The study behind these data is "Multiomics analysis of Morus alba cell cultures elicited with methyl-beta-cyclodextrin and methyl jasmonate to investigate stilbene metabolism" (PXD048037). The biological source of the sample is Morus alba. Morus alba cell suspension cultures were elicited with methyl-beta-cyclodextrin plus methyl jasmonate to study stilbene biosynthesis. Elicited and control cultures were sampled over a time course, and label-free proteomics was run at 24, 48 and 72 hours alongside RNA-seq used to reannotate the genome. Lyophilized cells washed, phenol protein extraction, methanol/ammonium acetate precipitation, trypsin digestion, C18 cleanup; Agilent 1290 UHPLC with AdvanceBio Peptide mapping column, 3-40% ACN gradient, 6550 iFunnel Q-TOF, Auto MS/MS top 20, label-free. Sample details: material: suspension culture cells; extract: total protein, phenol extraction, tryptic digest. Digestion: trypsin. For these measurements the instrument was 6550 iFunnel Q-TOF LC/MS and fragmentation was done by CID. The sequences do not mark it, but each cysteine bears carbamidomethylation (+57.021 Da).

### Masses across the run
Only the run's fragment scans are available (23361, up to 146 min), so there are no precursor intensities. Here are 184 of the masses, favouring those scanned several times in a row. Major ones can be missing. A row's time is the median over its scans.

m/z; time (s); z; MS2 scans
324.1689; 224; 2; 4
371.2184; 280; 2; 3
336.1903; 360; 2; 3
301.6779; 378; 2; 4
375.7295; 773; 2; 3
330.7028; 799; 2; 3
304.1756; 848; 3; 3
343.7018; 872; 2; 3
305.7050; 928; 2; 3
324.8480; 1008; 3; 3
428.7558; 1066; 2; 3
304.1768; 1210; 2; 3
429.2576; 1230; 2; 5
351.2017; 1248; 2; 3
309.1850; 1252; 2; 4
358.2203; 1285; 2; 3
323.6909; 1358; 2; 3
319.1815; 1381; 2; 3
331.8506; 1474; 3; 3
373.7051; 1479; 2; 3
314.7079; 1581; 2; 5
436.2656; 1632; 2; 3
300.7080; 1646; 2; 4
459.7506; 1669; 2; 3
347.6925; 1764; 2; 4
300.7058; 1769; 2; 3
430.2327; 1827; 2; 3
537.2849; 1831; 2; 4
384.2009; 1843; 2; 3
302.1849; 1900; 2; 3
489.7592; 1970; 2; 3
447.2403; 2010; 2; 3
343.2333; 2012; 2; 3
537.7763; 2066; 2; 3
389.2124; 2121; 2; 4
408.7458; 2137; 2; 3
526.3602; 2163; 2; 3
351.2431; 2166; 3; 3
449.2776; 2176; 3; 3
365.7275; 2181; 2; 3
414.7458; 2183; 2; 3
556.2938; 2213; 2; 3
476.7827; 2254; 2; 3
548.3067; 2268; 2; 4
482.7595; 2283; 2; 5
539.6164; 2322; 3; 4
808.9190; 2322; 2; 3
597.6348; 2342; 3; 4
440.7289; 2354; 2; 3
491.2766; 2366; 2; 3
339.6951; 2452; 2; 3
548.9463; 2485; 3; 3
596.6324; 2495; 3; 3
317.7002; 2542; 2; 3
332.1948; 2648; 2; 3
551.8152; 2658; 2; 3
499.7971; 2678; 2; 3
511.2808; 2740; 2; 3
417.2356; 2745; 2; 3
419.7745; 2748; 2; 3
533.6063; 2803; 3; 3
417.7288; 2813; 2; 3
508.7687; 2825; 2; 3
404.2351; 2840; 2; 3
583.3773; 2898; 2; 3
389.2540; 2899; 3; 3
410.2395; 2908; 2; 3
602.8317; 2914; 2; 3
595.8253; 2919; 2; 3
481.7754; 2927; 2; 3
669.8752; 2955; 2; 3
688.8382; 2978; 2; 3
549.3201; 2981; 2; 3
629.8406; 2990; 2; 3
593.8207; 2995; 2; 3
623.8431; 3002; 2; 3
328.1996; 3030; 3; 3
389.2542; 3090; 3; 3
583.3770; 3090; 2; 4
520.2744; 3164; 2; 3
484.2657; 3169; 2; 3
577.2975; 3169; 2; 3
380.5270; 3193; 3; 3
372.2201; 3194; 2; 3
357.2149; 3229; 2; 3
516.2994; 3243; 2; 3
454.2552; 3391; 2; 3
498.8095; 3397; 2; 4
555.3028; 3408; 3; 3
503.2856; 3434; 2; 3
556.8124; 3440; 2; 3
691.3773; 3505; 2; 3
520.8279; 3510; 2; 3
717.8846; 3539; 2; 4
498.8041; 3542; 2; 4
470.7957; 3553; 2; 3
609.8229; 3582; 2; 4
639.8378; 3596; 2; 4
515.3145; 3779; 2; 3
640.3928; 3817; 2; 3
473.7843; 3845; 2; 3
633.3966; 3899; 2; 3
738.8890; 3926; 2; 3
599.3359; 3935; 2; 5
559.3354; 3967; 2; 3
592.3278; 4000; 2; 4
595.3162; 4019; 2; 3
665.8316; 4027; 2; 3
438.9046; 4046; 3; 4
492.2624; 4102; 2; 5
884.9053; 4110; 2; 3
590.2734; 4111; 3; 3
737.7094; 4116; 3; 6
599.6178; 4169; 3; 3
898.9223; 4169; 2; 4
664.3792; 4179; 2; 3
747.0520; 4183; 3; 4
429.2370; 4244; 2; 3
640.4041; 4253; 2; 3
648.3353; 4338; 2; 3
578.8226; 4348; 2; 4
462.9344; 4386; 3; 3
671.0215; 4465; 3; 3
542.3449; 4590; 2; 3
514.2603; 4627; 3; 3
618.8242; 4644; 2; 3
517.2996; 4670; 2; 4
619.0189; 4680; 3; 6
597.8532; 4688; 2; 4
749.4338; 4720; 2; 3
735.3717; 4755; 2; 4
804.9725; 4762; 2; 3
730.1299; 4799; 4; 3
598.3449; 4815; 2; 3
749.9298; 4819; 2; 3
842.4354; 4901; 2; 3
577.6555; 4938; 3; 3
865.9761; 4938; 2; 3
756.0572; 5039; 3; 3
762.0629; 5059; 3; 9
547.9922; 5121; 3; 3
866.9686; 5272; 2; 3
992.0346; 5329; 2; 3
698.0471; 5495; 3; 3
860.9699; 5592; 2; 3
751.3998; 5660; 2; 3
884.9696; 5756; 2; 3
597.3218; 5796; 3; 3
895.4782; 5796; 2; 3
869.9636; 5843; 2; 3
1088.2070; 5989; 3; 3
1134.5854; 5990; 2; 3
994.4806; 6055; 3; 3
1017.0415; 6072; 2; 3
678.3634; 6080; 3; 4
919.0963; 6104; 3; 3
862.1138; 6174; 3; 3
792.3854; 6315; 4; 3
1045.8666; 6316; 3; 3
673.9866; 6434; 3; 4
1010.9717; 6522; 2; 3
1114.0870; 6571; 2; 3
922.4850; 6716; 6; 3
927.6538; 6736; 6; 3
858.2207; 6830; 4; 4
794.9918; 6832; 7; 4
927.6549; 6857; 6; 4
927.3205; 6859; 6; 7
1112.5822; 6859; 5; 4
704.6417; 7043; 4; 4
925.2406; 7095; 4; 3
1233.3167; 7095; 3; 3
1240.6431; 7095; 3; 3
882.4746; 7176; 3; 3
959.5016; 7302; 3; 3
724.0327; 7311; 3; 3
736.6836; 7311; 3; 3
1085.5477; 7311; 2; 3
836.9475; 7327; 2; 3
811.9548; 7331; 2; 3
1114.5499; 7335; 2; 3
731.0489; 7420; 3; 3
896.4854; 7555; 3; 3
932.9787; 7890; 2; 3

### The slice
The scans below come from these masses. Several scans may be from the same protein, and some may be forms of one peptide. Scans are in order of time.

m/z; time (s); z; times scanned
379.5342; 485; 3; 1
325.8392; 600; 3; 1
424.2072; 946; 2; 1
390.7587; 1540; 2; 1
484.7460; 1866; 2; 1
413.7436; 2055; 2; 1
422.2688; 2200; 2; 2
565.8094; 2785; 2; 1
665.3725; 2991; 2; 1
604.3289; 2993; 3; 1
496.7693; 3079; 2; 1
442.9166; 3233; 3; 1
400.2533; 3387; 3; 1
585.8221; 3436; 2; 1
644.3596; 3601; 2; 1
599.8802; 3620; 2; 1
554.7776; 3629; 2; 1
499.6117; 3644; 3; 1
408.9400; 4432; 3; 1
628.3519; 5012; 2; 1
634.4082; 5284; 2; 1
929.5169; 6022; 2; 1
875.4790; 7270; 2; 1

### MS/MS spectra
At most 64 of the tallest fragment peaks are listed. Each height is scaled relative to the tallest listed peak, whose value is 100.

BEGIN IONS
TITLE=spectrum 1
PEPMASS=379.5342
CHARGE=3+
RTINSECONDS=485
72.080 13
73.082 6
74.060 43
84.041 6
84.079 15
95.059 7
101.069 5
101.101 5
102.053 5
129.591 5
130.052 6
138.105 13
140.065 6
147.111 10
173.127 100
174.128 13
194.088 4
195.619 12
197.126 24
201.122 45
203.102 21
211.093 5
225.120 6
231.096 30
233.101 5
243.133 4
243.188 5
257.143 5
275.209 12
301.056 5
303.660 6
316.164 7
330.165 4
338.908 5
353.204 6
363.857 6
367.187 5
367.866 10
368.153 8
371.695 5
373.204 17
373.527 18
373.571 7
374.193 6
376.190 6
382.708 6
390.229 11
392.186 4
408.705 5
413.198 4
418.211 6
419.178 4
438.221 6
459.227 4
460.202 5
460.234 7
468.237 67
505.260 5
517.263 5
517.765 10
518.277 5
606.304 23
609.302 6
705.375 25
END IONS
Sequence: none found

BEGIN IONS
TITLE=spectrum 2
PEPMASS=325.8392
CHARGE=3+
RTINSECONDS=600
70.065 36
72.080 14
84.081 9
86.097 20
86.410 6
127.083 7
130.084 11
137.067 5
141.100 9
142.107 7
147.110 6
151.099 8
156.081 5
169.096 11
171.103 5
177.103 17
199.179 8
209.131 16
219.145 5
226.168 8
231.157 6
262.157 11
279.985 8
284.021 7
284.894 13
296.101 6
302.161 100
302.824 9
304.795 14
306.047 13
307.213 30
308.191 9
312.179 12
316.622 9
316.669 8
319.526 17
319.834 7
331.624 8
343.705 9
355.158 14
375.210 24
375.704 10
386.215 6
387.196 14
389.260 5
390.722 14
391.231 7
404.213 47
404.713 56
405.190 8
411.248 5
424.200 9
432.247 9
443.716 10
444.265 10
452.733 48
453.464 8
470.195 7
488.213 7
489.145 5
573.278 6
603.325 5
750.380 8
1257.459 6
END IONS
Sequence: APGFGENRK
Conf.: 0.98
Fragment ions: 147.110 -> y1 | 209.131 -> y3(2+) | 603.325 -> y5 | 302.161 -> y5(2+) | 750.380 -> y6 | 375.704 -> y6(2+) | 404.213 -> y7(2+) | 452.733 -> y8(2+) | 169.096 -> b2 | 130.084 -> y1-17 | 141.100 -> a2 | 319.834 -> precursor-18(3+) | 488.213 -> int. PGFGE | 70.065 -> immonium P | 84.081 -> immonium K-17

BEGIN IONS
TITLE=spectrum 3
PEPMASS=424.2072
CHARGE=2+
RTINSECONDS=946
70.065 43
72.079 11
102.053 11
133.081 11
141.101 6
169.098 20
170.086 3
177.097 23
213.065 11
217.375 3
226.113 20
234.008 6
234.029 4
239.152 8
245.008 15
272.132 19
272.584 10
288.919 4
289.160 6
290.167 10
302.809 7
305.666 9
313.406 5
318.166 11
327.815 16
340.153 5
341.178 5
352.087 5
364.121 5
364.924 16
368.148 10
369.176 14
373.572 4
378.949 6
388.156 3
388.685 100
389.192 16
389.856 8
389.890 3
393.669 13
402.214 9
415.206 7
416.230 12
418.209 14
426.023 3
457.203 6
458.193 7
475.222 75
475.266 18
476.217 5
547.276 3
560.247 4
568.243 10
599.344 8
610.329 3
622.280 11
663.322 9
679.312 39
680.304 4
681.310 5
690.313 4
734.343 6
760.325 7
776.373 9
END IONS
Against scan 2, the neutral mass is about 128.10 Da lighter. Shared peaks include that scan's b2. Moved by the same mass, divided by the ion's charge: scan 2's y5 to 475.222 (y4 here), y6 to 622.280 (y5 here), y8(2+) to 388.685 (y7(2+) here).
Sequence: APGFGENR
Conf.: 0.95
Fragment ions: 289.160 -> y2 | 418.209 -> y3 | 475.222 -> y4 | 622.280 -> y5 | 679.312 -> y6 | 776.373 -> y7 | 388.685 -> y7(2+) | 169.098 -> b2 | 272.132 -> y2-17 | 458.193 -> y4-17 | 141.101 -> a2 | 415.206 -> precursor-18(2+) | 70.065 -> immonium P

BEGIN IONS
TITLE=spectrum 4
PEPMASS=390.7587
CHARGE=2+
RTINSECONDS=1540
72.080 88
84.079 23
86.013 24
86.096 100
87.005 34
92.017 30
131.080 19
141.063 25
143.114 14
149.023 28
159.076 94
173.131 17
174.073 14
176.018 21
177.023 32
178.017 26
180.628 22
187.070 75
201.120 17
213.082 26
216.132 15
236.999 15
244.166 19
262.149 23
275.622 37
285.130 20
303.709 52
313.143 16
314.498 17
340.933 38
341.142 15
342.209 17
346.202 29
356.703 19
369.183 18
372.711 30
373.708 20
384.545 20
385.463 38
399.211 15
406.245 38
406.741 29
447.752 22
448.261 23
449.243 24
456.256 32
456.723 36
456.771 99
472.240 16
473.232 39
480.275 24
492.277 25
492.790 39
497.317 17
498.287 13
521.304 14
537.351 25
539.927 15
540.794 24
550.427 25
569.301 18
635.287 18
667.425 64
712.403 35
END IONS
Sequence: LGRIPPK
Conf.: 0.65
Fragment ions: 244.166 -> y2 | 667.425 -> y6 | 537.351 -> b5 | 86.096 -> immonium L/I

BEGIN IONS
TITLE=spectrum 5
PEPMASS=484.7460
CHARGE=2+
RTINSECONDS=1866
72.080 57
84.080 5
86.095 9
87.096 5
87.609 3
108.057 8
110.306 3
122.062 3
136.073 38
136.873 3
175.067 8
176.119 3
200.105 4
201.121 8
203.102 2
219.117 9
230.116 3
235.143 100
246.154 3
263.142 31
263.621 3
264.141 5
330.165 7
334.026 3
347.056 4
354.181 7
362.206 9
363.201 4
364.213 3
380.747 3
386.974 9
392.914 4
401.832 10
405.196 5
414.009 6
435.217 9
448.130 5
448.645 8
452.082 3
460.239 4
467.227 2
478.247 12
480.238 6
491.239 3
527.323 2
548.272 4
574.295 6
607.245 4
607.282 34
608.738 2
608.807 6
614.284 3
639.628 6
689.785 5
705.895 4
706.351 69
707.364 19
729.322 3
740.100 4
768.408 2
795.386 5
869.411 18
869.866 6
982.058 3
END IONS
Sequence: VYVETMAR
Conf.: 0.95
Fragment ions: 246.154 -> y2 | 478.247 -> y4 | 607.282 -> y5 | 706.351 -> y6 | 869.411 -> y7 | 435.217 -> y7(2+) | 263.142 -> b2 | 362.206 -> b3 | 460.239 -> y4-18 | 574.295 -> b5-18 | 235.143 -> a2 | 330.165 -> int. VET | 72.080 -> immonium V | 136.073 -> immonium Y

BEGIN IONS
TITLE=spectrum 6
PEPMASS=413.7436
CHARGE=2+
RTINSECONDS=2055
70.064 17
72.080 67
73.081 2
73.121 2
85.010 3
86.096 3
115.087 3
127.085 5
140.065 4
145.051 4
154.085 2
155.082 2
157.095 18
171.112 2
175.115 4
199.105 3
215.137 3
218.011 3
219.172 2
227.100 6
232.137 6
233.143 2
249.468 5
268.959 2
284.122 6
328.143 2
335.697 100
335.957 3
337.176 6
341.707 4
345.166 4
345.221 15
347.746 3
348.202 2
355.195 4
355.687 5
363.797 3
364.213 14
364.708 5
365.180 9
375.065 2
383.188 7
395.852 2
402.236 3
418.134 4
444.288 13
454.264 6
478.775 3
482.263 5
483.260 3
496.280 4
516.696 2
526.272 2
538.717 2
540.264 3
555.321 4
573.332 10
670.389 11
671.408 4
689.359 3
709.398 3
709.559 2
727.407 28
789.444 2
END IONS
Sequence: VGPEVLGR
Conf.: 0.99
Fragment ions: 175.115 -> y1 | 232.137 -> y2 | 345.221 -> y3 | 444.288 -> y4 | 573.332 -> y5 | 670.389 -> y6 | 335.697 -> y6(2+) | 727.407 -> y7 | 364.213 -> y7(2+) | 157.095 -> b2 | 383.188 -> b4 | 482.263 -> b5 | 555.321 -> y5-18 | 709.398 -> y7-18 | 355.195 -> y7-18(2+) | 355.687 -> y7-17(2+) | 365.180 -> b4-18 | 454.264 -> a5 | 127.085 -> int. GP-28 | 155.082 -> int. GP | 171.112 -> int. LG | 199.105 -> int. PE-28 | 227.100 -> int. PE | 284.122 -> int. GPE | 70.064 -> immonium P | 72.080 -> immonium V | 86.096 -> immonium L/I

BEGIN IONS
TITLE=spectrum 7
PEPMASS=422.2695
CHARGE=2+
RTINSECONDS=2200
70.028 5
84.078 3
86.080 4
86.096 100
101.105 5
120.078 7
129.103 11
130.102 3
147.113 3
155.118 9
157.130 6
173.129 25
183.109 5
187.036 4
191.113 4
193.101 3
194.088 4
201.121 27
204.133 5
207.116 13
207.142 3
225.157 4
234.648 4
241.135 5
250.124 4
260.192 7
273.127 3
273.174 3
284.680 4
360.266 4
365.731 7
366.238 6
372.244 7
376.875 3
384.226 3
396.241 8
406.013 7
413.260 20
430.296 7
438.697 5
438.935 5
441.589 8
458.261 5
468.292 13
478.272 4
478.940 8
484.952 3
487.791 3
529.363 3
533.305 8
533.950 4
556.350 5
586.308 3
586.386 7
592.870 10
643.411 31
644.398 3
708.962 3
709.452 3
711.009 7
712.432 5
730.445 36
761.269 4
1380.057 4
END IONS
Sequence: LSGGVAVIK
Conf.: 0.50
Not ruled out: LSGGVAVLK, 0.50
Fragment ions, taking the likeliest candidate: 147.113 -> y1 | 260.192 -> y2 | 430.296 -> y4 | 529.363 -> y5 | 586.386 -> y6 | 643.411 -> y7 | 730.445 -> y8 | 365.731 -> y8(2+) | 201.121 -> b2 | 207.142 -> y4-17(2+) | 712.432 -> y8-18 | 183.109 -> b2-18 | 173.129 -> a2 | 413.260 -> precursor-18(2+) | 86.096 -> immonium L/I

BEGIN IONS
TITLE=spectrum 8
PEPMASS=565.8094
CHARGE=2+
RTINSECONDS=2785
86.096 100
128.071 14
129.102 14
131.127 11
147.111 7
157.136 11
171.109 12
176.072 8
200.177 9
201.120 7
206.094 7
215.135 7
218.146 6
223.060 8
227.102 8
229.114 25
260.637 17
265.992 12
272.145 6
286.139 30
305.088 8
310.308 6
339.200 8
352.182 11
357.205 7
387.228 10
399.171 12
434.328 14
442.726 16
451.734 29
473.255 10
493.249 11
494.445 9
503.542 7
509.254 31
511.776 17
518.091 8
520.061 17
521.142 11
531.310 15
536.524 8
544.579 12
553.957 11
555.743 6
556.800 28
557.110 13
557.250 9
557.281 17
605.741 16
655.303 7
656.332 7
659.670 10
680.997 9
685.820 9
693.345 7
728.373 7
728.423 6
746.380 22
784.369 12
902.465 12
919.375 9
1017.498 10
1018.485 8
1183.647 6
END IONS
Sequence: unidentified

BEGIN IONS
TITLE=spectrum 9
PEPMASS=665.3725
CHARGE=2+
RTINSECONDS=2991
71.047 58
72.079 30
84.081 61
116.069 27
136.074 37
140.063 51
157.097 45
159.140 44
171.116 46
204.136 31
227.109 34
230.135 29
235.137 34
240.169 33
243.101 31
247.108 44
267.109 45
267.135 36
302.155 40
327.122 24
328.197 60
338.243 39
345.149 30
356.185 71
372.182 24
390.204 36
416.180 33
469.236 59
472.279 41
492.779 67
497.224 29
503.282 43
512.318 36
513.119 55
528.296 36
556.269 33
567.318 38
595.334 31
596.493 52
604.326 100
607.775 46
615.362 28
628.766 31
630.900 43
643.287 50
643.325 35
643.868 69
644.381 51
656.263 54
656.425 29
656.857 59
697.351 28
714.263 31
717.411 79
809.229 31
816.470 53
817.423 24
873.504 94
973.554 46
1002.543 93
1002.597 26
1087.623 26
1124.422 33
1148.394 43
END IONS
Sequence: VGK[Carbamyl]EGVITIADGK
Conf.: 0.90
Fragment ions: 204.136 -> y2 | 390.204 -> y4 | 503.282 -> y5 | 604.326 -> y6 | 717.411 -> y7 | 816.470 -> y8 | 873.504 -> y9 | 1002.543 -> y10 | 157.097 -> b2 | 328.197 -> b3 | 372.182 -> y4-18 | 492.779 -> y10-18(2+) | 656.857 -> precursor-17(2+) | 72.079 -> immonium V | 84.081 -> immonium K-17

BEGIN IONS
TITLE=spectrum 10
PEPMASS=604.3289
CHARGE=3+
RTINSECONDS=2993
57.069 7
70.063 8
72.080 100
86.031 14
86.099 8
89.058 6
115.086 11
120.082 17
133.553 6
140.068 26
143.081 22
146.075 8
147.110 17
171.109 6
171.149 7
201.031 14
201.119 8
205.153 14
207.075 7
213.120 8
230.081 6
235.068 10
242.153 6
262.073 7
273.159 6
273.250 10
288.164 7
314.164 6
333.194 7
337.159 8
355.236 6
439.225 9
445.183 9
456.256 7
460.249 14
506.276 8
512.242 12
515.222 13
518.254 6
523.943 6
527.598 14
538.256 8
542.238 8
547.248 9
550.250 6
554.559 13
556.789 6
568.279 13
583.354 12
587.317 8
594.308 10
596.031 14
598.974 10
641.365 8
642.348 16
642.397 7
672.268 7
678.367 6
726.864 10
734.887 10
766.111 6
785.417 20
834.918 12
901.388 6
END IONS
Sequence: AAVTNAPRPNAELMISR
Conf.: 0.90
Fragment ions: 506.276 -> y4 | 642.348 -> y11(2+) | 734.887 -> y13(2+) | 785.417 -> y14(2+) | 523.943 -> y14(3+) | 143.081 -> b2 | 242.153 -> b3 | 439.225 -> b5-18 | 115.086 -> a2 | 70.063 -> immonium P | 72.080 -> immonium V | 86.099 -> immonium L/I

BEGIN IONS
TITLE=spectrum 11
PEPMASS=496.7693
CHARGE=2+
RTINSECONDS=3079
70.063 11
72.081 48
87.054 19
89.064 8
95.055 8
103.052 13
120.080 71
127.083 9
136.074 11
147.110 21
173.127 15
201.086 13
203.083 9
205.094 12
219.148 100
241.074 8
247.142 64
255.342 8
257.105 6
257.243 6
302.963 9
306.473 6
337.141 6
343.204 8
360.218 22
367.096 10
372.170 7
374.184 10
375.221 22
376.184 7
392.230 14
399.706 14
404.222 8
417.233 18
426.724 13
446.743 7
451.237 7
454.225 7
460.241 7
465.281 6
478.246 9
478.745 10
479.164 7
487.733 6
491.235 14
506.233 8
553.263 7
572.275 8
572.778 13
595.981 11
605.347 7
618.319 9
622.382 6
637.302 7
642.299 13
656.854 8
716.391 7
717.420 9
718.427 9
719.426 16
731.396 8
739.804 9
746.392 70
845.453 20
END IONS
Sequence: FVEEILDK
Conf.: 0.95
Fragment ions: 147.110 -> y1 | 375.221 -> y3 | 746.392 -> y6 | 845.453 -> y7 | 247.142 -> b2 | 376.184 -> b3 | 618.319 -> b5 | 731.396 -> b6 | 219.148 -> a2 | 72.081 -> immonium V | 120.080 -> immonium F

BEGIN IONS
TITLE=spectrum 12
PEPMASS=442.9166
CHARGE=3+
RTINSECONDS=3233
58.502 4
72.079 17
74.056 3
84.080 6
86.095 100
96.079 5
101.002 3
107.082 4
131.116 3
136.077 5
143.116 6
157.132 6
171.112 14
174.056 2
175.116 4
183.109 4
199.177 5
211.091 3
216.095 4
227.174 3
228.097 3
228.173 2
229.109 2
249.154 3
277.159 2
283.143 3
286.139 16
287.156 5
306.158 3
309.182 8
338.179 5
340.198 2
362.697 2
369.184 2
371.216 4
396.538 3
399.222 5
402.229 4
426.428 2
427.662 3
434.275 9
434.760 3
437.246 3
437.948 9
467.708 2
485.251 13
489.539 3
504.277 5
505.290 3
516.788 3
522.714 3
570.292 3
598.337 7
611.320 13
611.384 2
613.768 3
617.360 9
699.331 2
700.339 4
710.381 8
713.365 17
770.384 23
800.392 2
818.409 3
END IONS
Sequence: RVPEEVLESIR
Conf.: 0.90
Fragment ions: 175.116 -> y1 | 504.277 -> y4 | 617.360 -> y5 | 309.182 -> y5(2+) | 611.320 -> b5 | 306.158 -> b5(2+) | 710.381 -> b6 | 437.246 -> precursor-17(3+) | 72.079 -> immonium V | 86.095 -> immonium L/I
Looks chimeric with: LGDLFYR, 2+, precursor 442.24. Ions: 171.112 -> b2 | 286.139 -> b3 | 338.179 -> y2 | 399.222 -> b4 | 485.251 -> y3 | 598.337 -> y4 | 770.384 -> y6

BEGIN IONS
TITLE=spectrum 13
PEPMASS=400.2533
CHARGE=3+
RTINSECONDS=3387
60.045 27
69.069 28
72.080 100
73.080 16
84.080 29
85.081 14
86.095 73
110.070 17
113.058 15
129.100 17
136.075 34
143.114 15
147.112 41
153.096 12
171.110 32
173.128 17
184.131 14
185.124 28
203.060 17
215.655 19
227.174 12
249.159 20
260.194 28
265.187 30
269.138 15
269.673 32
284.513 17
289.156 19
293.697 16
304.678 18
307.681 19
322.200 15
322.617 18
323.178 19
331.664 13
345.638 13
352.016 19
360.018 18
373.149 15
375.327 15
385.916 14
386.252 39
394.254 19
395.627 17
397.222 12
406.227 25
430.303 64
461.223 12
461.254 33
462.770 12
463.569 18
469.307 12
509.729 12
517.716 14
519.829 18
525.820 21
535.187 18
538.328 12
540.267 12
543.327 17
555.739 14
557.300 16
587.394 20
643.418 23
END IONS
Sequence: IAK[Carbamyl]LSGGVAVIK
Conf.: 0.40
Not ruled out: LAK[Carbamyl]LSGGVAVLK, 0.40
Fragment ions, taking the likeliest candidate: 147.112 -> y1 | 260.194 -> y2 | 430.303 -> y4 | 215.655 -> y4(2+) | 265.187 -> y5(2+) | 293.697 -> y6(2+) | 643.418 -> y7 | 543.327 -> y11(2+) | 185.124 -> b2 | 469.307 -> b4 | 129.100 -> y1-18 | 538.328 -> b5-18 | 269.673 -> b5-18(2+) | 394.254 -> precursor-18(3+) | 60.045 -> immonium S | 72.080 -> immonium V | 84.080 -> immonium K-17 | 86.095 -> immonium L/I

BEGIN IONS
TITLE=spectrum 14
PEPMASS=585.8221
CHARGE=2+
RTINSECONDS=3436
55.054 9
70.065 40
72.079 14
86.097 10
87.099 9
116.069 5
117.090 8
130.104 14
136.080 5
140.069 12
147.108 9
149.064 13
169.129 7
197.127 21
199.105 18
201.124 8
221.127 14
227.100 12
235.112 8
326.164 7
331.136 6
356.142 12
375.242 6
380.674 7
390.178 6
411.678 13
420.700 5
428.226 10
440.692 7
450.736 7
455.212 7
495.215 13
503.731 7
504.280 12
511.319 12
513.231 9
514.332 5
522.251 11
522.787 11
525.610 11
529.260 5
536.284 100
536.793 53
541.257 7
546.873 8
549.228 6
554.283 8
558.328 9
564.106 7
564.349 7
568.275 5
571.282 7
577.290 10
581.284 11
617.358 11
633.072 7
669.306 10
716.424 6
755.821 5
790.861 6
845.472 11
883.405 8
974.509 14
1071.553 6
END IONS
Compared with scan 12, this peptide measures about 156.10 Da lighter. The peaks in common include that scan's y4 and y5. Moved by the same mass: scan 12's b5 to 455.212 (b4 here), b6 to 554.283 (b5 here).
Sequence: VPEEVLESIR
Conf.: 0.99
Fragment ions: 375.242 -> y3 | 504.280 -> y4 | 617.358 -> y5 | 716.424 -> y6 | 845.472 -> y7 | 974.509 -> y8 | 1071.553 -> y9 | 536.284 -> y9(2+) | 197.127 -> b2 | 326.164 -> b3 | 455.212 -> b4 | 554.283 -> b5 | 356.142 -> int. PEE | 70.065 -> immonium P | 72.079 -> immonium V | 86.097 -> immonium L/I

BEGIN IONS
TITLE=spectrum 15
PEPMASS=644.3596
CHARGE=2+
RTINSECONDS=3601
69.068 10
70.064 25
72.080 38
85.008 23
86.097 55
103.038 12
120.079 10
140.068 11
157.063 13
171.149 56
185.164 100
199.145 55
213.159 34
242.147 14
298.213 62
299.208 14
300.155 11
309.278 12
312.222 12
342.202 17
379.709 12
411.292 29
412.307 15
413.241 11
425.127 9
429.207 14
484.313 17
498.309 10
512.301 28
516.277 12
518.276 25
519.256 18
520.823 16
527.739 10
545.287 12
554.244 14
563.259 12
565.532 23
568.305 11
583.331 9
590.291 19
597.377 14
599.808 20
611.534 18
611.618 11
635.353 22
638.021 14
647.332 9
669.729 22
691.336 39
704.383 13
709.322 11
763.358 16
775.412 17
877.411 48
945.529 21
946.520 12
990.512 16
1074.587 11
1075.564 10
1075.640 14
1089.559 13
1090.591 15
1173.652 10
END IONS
Sequence: VVVLWTANTER
Conf.: 0.99
Fragment ions: 519.256 -> y4 | 590.291 -> y5 | 691.336 -> y6 | 877.411 -> y7 | 990.512 -> y8 | 1089.559 -> y9 | 545.287 -> y9(2+) | 199.145 -> b2 | 298.213 -> b3 | 411.292 -> b4 | 597.377 -> b5 | 171.149 -> a2 | 635.353 -> precursor-18(2+) | 498.309 -> int. VVLW | 72.080 -> immonium V | 86.097 -> immonium L/I

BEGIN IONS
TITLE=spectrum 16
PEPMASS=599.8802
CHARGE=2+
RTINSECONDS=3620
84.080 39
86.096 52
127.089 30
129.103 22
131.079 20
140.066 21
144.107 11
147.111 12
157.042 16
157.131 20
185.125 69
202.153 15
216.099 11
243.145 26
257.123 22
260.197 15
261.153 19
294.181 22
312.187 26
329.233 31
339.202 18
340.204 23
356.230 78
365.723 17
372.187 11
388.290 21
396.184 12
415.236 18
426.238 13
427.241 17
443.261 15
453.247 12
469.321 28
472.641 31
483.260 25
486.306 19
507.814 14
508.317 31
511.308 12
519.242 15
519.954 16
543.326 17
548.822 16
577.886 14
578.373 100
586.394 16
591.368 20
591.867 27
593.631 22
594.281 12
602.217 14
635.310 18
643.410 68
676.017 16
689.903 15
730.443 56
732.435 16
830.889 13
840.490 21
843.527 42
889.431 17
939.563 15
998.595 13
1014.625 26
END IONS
Sequence: IAK[Carbamyl]LSGGVAVIK
Conf.: 0.45
Not ruled out: LAK[Carbamyl]LSGGVAVLK, 0.45
Fragment ions, taking the likeliest candidate: 147.111 -> y1 | 260.197 -> y2 | 586.394 -> y6 | 643.410 -> y7 | 730.443 -> y8 | 365.723 -> y8(2+) | 843.527 -> y9 | 1014.625 -> y10 | 507.814 -> y10(2+) | 185.125 -> b2 | 356.230 -> b3 | 469.321 -> b4 | 840.490 -> b9 | 939.563 -> b10 | 129.103 -> y1-18 | 339.202 -> b3-17 | 157.131 -> a2 | 591.368 -> precursor-17(2+) | 443.261 -> int. AK[Carbamyl]LS | 84.080 -> immonium K-17 | 86.096 -> immonium L/I | 591.867 -> precursor-17(2+)+i

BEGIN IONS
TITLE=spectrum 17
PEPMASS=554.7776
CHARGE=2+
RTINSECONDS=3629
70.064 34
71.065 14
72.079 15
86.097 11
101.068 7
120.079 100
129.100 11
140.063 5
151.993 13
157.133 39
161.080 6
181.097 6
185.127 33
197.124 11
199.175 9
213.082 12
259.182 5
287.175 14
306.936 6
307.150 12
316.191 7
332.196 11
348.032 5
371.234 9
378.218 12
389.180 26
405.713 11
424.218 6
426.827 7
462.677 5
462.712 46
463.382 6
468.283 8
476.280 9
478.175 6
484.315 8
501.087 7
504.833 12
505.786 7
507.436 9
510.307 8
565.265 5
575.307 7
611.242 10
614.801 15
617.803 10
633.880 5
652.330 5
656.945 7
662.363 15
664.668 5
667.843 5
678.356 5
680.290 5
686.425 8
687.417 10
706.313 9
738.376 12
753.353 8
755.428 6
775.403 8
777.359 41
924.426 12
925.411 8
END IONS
Sequence: ALFPDDFQR
Conf.: 0.95
Fragment ions: 565.265 -> y4 | 680.290 -> y5 | 777.359 -> y6 | 389.180 -> y6(2+) | 924.426 -> y7 | 462.712 -> y7(2+) | 185.127 -> b2 | 332.196 -> b3 | 157.133 -> a2 | 70.064 -> immonium P | 86.097 -> immonium L/I | 120.079 -> immonium F

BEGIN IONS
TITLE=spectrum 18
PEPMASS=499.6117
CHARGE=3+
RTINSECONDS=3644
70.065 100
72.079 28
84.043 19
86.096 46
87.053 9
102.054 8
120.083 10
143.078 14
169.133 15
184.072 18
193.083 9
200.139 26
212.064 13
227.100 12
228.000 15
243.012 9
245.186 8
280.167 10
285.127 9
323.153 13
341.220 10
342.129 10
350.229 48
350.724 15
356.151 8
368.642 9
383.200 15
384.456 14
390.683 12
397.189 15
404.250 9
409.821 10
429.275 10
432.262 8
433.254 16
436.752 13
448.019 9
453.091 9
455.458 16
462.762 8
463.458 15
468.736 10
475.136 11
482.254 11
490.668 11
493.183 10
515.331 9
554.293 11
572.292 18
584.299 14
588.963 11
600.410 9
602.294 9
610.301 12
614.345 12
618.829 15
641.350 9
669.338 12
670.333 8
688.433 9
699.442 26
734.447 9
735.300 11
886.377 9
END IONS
Sequence: LTLDEPEPGVTVVK
Conf.: 0.60
Fragment ions: 699.442 -> y7 | 350.229 -> y7(2+) | 572.292 -> b5 | 669.338 -> b6 | 429.275 -> y4-17 | 341.220 -> y7-18(2+) | 554.293 -> b5-18 | 641.350 -> a6 | 342.129 -> int. DEP | 70.065 -> immonium P | 72.079 -> immonium V | 84.043 -> immonium E-18 | 86.096 -> immonium L/I | 102.054 -> immonium E

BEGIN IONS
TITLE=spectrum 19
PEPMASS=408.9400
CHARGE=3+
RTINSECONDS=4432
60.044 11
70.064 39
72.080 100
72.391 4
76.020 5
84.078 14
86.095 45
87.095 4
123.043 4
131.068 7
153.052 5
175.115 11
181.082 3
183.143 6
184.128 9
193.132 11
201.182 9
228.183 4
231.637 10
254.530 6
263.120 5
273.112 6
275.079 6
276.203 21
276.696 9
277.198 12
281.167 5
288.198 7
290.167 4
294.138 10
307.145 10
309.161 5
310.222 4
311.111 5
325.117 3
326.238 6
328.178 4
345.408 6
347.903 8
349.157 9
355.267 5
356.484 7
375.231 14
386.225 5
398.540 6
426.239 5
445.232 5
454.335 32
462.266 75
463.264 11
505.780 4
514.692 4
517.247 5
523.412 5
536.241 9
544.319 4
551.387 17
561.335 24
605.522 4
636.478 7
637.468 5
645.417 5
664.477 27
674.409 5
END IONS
Sequence: KLLVPLVSSLR
Conf.: 0.99
Fragment ions: 175.115 -> y1 | 288.198 -> y2 | 375.231 -> y3 | 462.266 -> y4 | 231.637 -> y4(2+) | 561.335 -> y5 | 281.167 -> y5(2+) | 674.409 -> y6 | 355.267 -> b3 | 454.335 -> b4 | 551.387 -> b5 | 276.203 -> b5(2+) | 664.477 -> b6 | 445.232 -> y4-17 | 544.319 -> y5-17 | 636.478 -> a6 | 326.238 -> int. LLV | 60.044 -> immonium S | 70.064 -> immonium P | 72.080 -> immonium V | 86.095 -> immonium L/I

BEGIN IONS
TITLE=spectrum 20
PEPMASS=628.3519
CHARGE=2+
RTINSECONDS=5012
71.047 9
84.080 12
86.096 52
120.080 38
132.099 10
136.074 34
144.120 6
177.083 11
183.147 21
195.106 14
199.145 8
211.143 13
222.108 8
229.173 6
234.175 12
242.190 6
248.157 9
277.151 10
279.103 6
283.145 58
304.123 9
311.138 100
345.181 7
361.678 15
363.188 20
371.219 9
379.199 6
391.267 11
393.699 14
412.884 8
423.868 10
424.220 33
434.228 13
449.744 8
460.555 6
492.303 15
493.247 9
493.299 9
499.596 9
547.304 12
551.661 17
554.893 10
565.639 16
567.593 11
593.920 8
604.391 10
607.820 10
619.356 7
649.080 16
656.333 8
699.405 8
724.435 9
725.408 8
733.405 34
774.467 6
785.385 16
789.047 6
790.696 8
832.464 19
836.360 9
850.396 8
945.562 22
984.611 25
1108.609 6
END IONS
Sequence: FYIVSVLADTK
Conf.: 0.99
Fragment ions: 248.157 -> y2 | 363.188 -> y3 | 434.228 -> y4 | 547.304 -> y5 | 733.405 -> y7 | 832.464 -> y8 | 945.562 -> y9 | 1108.609 -> y10 | 311.138 -> b2 | 424.220 -> b3 | 345.181 -> y3-18 | 283.145 -> a2 | 619.356 -> precursor-18(2+) | 277.151 -> int. YI | 84.080 -> immonium K-17 | 86.096 -> immonium L/I | 120.080 -> immonium F | 136.074 -> immonium Y

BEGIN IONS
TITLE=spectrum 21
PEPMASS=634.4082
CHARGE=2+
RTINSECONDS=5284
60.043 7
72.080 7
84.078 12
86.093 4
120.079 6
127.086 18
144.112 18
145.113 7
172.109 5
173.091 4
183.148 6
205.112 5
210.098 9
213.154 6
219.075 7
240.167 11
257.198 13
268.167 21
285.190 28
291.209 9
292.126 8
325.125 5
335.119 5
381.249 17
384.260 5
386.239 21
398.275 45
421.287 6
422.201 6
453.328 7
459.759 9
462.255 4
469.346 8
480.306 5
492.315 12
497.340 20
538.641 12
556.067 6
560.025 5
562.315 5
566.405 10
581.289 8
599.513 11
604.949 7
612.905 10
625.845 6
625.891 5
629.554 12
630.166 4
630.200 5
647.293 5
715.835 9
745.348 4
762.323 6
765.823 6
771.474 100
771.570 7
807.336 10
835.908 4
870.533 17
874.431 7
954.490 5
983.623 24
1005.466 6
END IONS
Sequence: K[Carbamyl]LLVPLVSSLR
Conf.: 0.30
Fragment ions: 771.474 -> y7 | 386.239 -> y7(2+) | 870.533 -> y8 | 983.623 -> y9 | 492.315 -> y9(2+) | 285.190 -> b2 | 398.275 -> b3 | 497.340 -> b4 | 268.167 -> b2-17 | 381.249 -> b3-17 | 144.112 -> a1 | 257.198 -> a2 | 469.346 -> a4 | 625.891 -> precursor-17(2+) | 60.043 -> immonium S | 72.080 -> immonium V

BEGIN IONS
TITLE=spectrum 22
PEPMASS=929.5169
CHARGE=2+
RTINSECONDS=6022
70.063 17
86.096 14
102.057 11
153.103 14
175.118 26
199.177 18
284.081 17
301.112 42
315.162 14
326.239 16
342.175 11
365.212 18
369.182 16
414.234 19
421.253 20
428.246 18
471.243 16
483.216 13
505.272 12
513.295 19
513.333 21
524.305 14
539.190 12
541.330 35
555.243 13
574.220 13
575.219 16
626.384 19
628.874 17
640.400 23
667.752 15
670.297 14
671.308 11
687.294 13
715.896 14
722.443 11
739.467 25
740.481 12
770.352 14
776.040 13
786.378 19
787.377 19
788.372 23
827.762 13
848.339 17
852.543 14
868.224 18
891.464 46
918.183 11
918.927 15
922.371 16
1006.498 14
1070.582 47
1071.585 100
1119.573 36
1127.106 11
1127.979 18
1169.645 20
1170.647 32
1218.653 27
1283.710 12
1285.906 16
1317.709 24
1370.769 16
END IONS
Sequence: LLSNLVVLDGEGNLFVR
Conf.: 0.90
Fragment ions: 175.118 -> y1 | 421.253 -> y3 | 891.464 -> y8 | 1006.498 -> y9 | 1119.573 -> y10 | 1317.709 -> y12 | 715.896 -> y13(2+) | 428.246 -> b4 | 541.330 -> b5 | 640.400 -> b6 | 739.467 -> b7 | 852.543 -> b8 | 524.305 -> b5-17 | 722.443 -> b7-17 | 199.177 -> a2 | 513.333 -> a5 | 301.112 -> int. EGN | 315.162 -> int. LSN | 414.234 -> int. SNLV | 86.096 -> immonium L/I

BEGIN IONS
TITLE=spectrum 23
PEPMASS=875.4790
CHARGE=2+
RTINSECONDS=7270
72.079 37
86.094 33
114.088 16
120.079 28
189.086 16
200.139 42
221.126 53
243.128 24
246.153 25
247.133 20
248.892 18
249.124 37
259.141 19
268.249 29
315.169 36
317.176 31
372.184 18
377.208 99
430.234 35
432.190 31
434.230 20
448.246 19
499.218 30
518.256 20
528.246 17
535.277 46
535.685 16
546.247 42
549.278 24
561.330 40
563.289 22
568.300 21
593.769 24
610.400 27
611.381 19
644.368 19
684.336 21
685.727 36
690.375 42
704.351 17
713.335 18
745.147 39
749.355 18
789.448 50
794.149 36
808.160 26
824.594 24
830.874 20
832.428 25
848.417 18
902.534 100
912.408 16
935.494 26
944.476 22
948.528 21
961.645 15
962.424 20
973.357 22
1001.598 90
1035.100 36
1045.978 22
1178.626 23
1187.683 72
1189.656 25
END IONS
Sequence: FTSNLWVLVEIATTR
Conf.: 0.99
Fragment ions: 377.208 -> y3 | 448.246 -> y4 | 561.330 -> y5 | 690.375 -> y6 | 789.448 -> y7 | 902.534 -> y8 | 1001.598 -> y9 | 1187.683 -> y10 | 249.124 -> b2 | 563.289 -> b5 | 749.355 -> b6 | 848.417 -> b7 | 259.141 -> y2-17 | 430.234 -> y4-18 | 432.190 -> b4-18 | 546.247 -> b5-17 | 944.476 -> b8-17 | 221.126 -> a2 | 189.086 -> int. TS | 72.079 -> immonium V | 86.094 -> immonium L/I | 120.079 -> immonium F

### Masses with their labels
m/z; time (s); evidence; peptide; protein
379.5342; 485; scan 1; unknown; -
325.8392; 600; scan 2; APGFGENRK; Chaperonin CPN60-2 (W9SB24)
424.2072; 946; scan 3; APGFGENR; Chaperonin CPN60-2 (W9SB24)
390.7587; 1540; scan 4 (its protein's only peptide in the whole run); LGRIPPK (uncertain); Uncharacterized protein (W9RHS3), if the peptide is right (rests on one peptide)
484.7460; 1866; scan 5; VYVETMAR; Activator of 90 kDa heat shock protein ATPase-1-like protein (W9SFX3)
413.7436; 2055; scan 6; VGPEVLGR; Chaperonin CPN60-2 (W9SB24)
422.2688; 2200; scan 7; LSGGVAVIK (I or L uncertain); Chaperonin CPN60-2 (W9SB24)
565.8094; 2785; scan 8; unknown; -
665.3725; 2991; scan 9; VGK[Carbamyl]EGVITIADGK; Chaperonin CPN60-2 (W9SB24)
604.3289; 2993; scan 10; AAVTNAPRPNAELMISR; Phosphorylated carbohydrates phosphatase (W9S5E8)
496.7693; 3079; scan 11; FVEEILDK; YbaK/aminoacyl-tRNA synthetase-associated domain-containing protein (W9QVS0)
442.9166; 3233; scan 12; RVPEEVLESIR; Isocitrate dehydrogenase [NAD] regulatory subunit 1 (W9S8T8)
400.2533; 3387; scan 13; IAK[Carbamyl]LSGGVAVIK (only a guess); Chaperonin CPN60-2 (W9SB24), if the peptide is right
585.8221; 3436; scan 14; VPEEVLESIR; Isocitrate dehydrogenase [NAD] regulatory subunit 1 (W9S8T8)
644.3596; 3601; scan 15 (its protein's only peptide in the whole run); VVVLWTANTER; inositol-3-phosphate synthase (W9R7H5) (rests on one peptide)
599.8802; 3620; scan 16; IAK[Carbamyl]LSGGVAVIK (I or L uncertain); Chaperonin CPN60-2 (W9SB24)
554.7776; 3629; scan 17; ALFPDDFQR; Phosphorylated carbohydrates phosphatase (W9S5E8)
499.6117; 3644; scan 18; LTLDEPEPGVTVVK (uncertain); Activator of 90 kDa heat shock protein ATPase-1-like protein (W9SFX3), if the peptide is right
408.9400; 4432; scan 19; KLLVPLVSSLR; Annexin (W9QYY2)
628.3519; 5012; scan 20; FYIVSVLADTK; YbaK/aminoacyl-tRNA synthetase-associated domain-containing protein (W9QVS0)
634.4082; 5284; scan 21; K[Carbamyl]LLVPLVSSLR (only a guess); Annexin (W9QYY2), if the peptide is right
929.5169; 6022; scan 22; LLSNLVVLDGEGNLFVR; Activator of 90 kDa heat shock protein ATPase-1-like protein (W9SFX3)
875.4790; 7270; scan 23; FTSNLWVLVEIATTR; Annexin (W9QYY2)

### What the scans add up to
- Scans 2, 3, 6, 7, 9 and 16: 6 peptides of Chaperonin CPN60-2 (L484_015157, W9SB24, Morus notabilis). These scans cover residues 200-212, 309-317, 343-350 and 400-411 of its 574 residues. Scan 13 may belong here too.
- Scans 5 and 22: 2 peptides of Activator of 90 kDa heat shock protein ATPase-1-like protein (L484_028032, W9SFX3, Morus notabilis). These scans cover residues 43-59 and 158-165 of its 352 residues. Scan 18 may belong here too.
- Scans 10 and 17: 2 peptides of Phosphorylated carbohydrates phosphatase (L484_023341, W9S5E8, Morus notabilis). These scans cover residues 79-87 and 128-144 of its 251 residues.
- Scans 11 and 20: 2 peptides of YbaK/aminoacyl-tRNA synthetase-associated domain-containing protein (L484_020173, W9QVS0, Morus notabilis). These scans cover residues 118-128 and 323-330 of its 395 residues.
- Scans 12 and 14: 2 peptides of Isocitrate dehydrogenase [NAD] regulatory subunit 1 (L484_006591, W9S8T8, Morus notabilis). These scans cover residues 79-89 of its 366 residues.
- Scans 19 and 23: 2 peptides of Annexin (L484_022108, W9QYY2, Morus notabilis). These scans cover residues 99-113 and 147-157 of its 316 residues. Scan 21 may belong here too.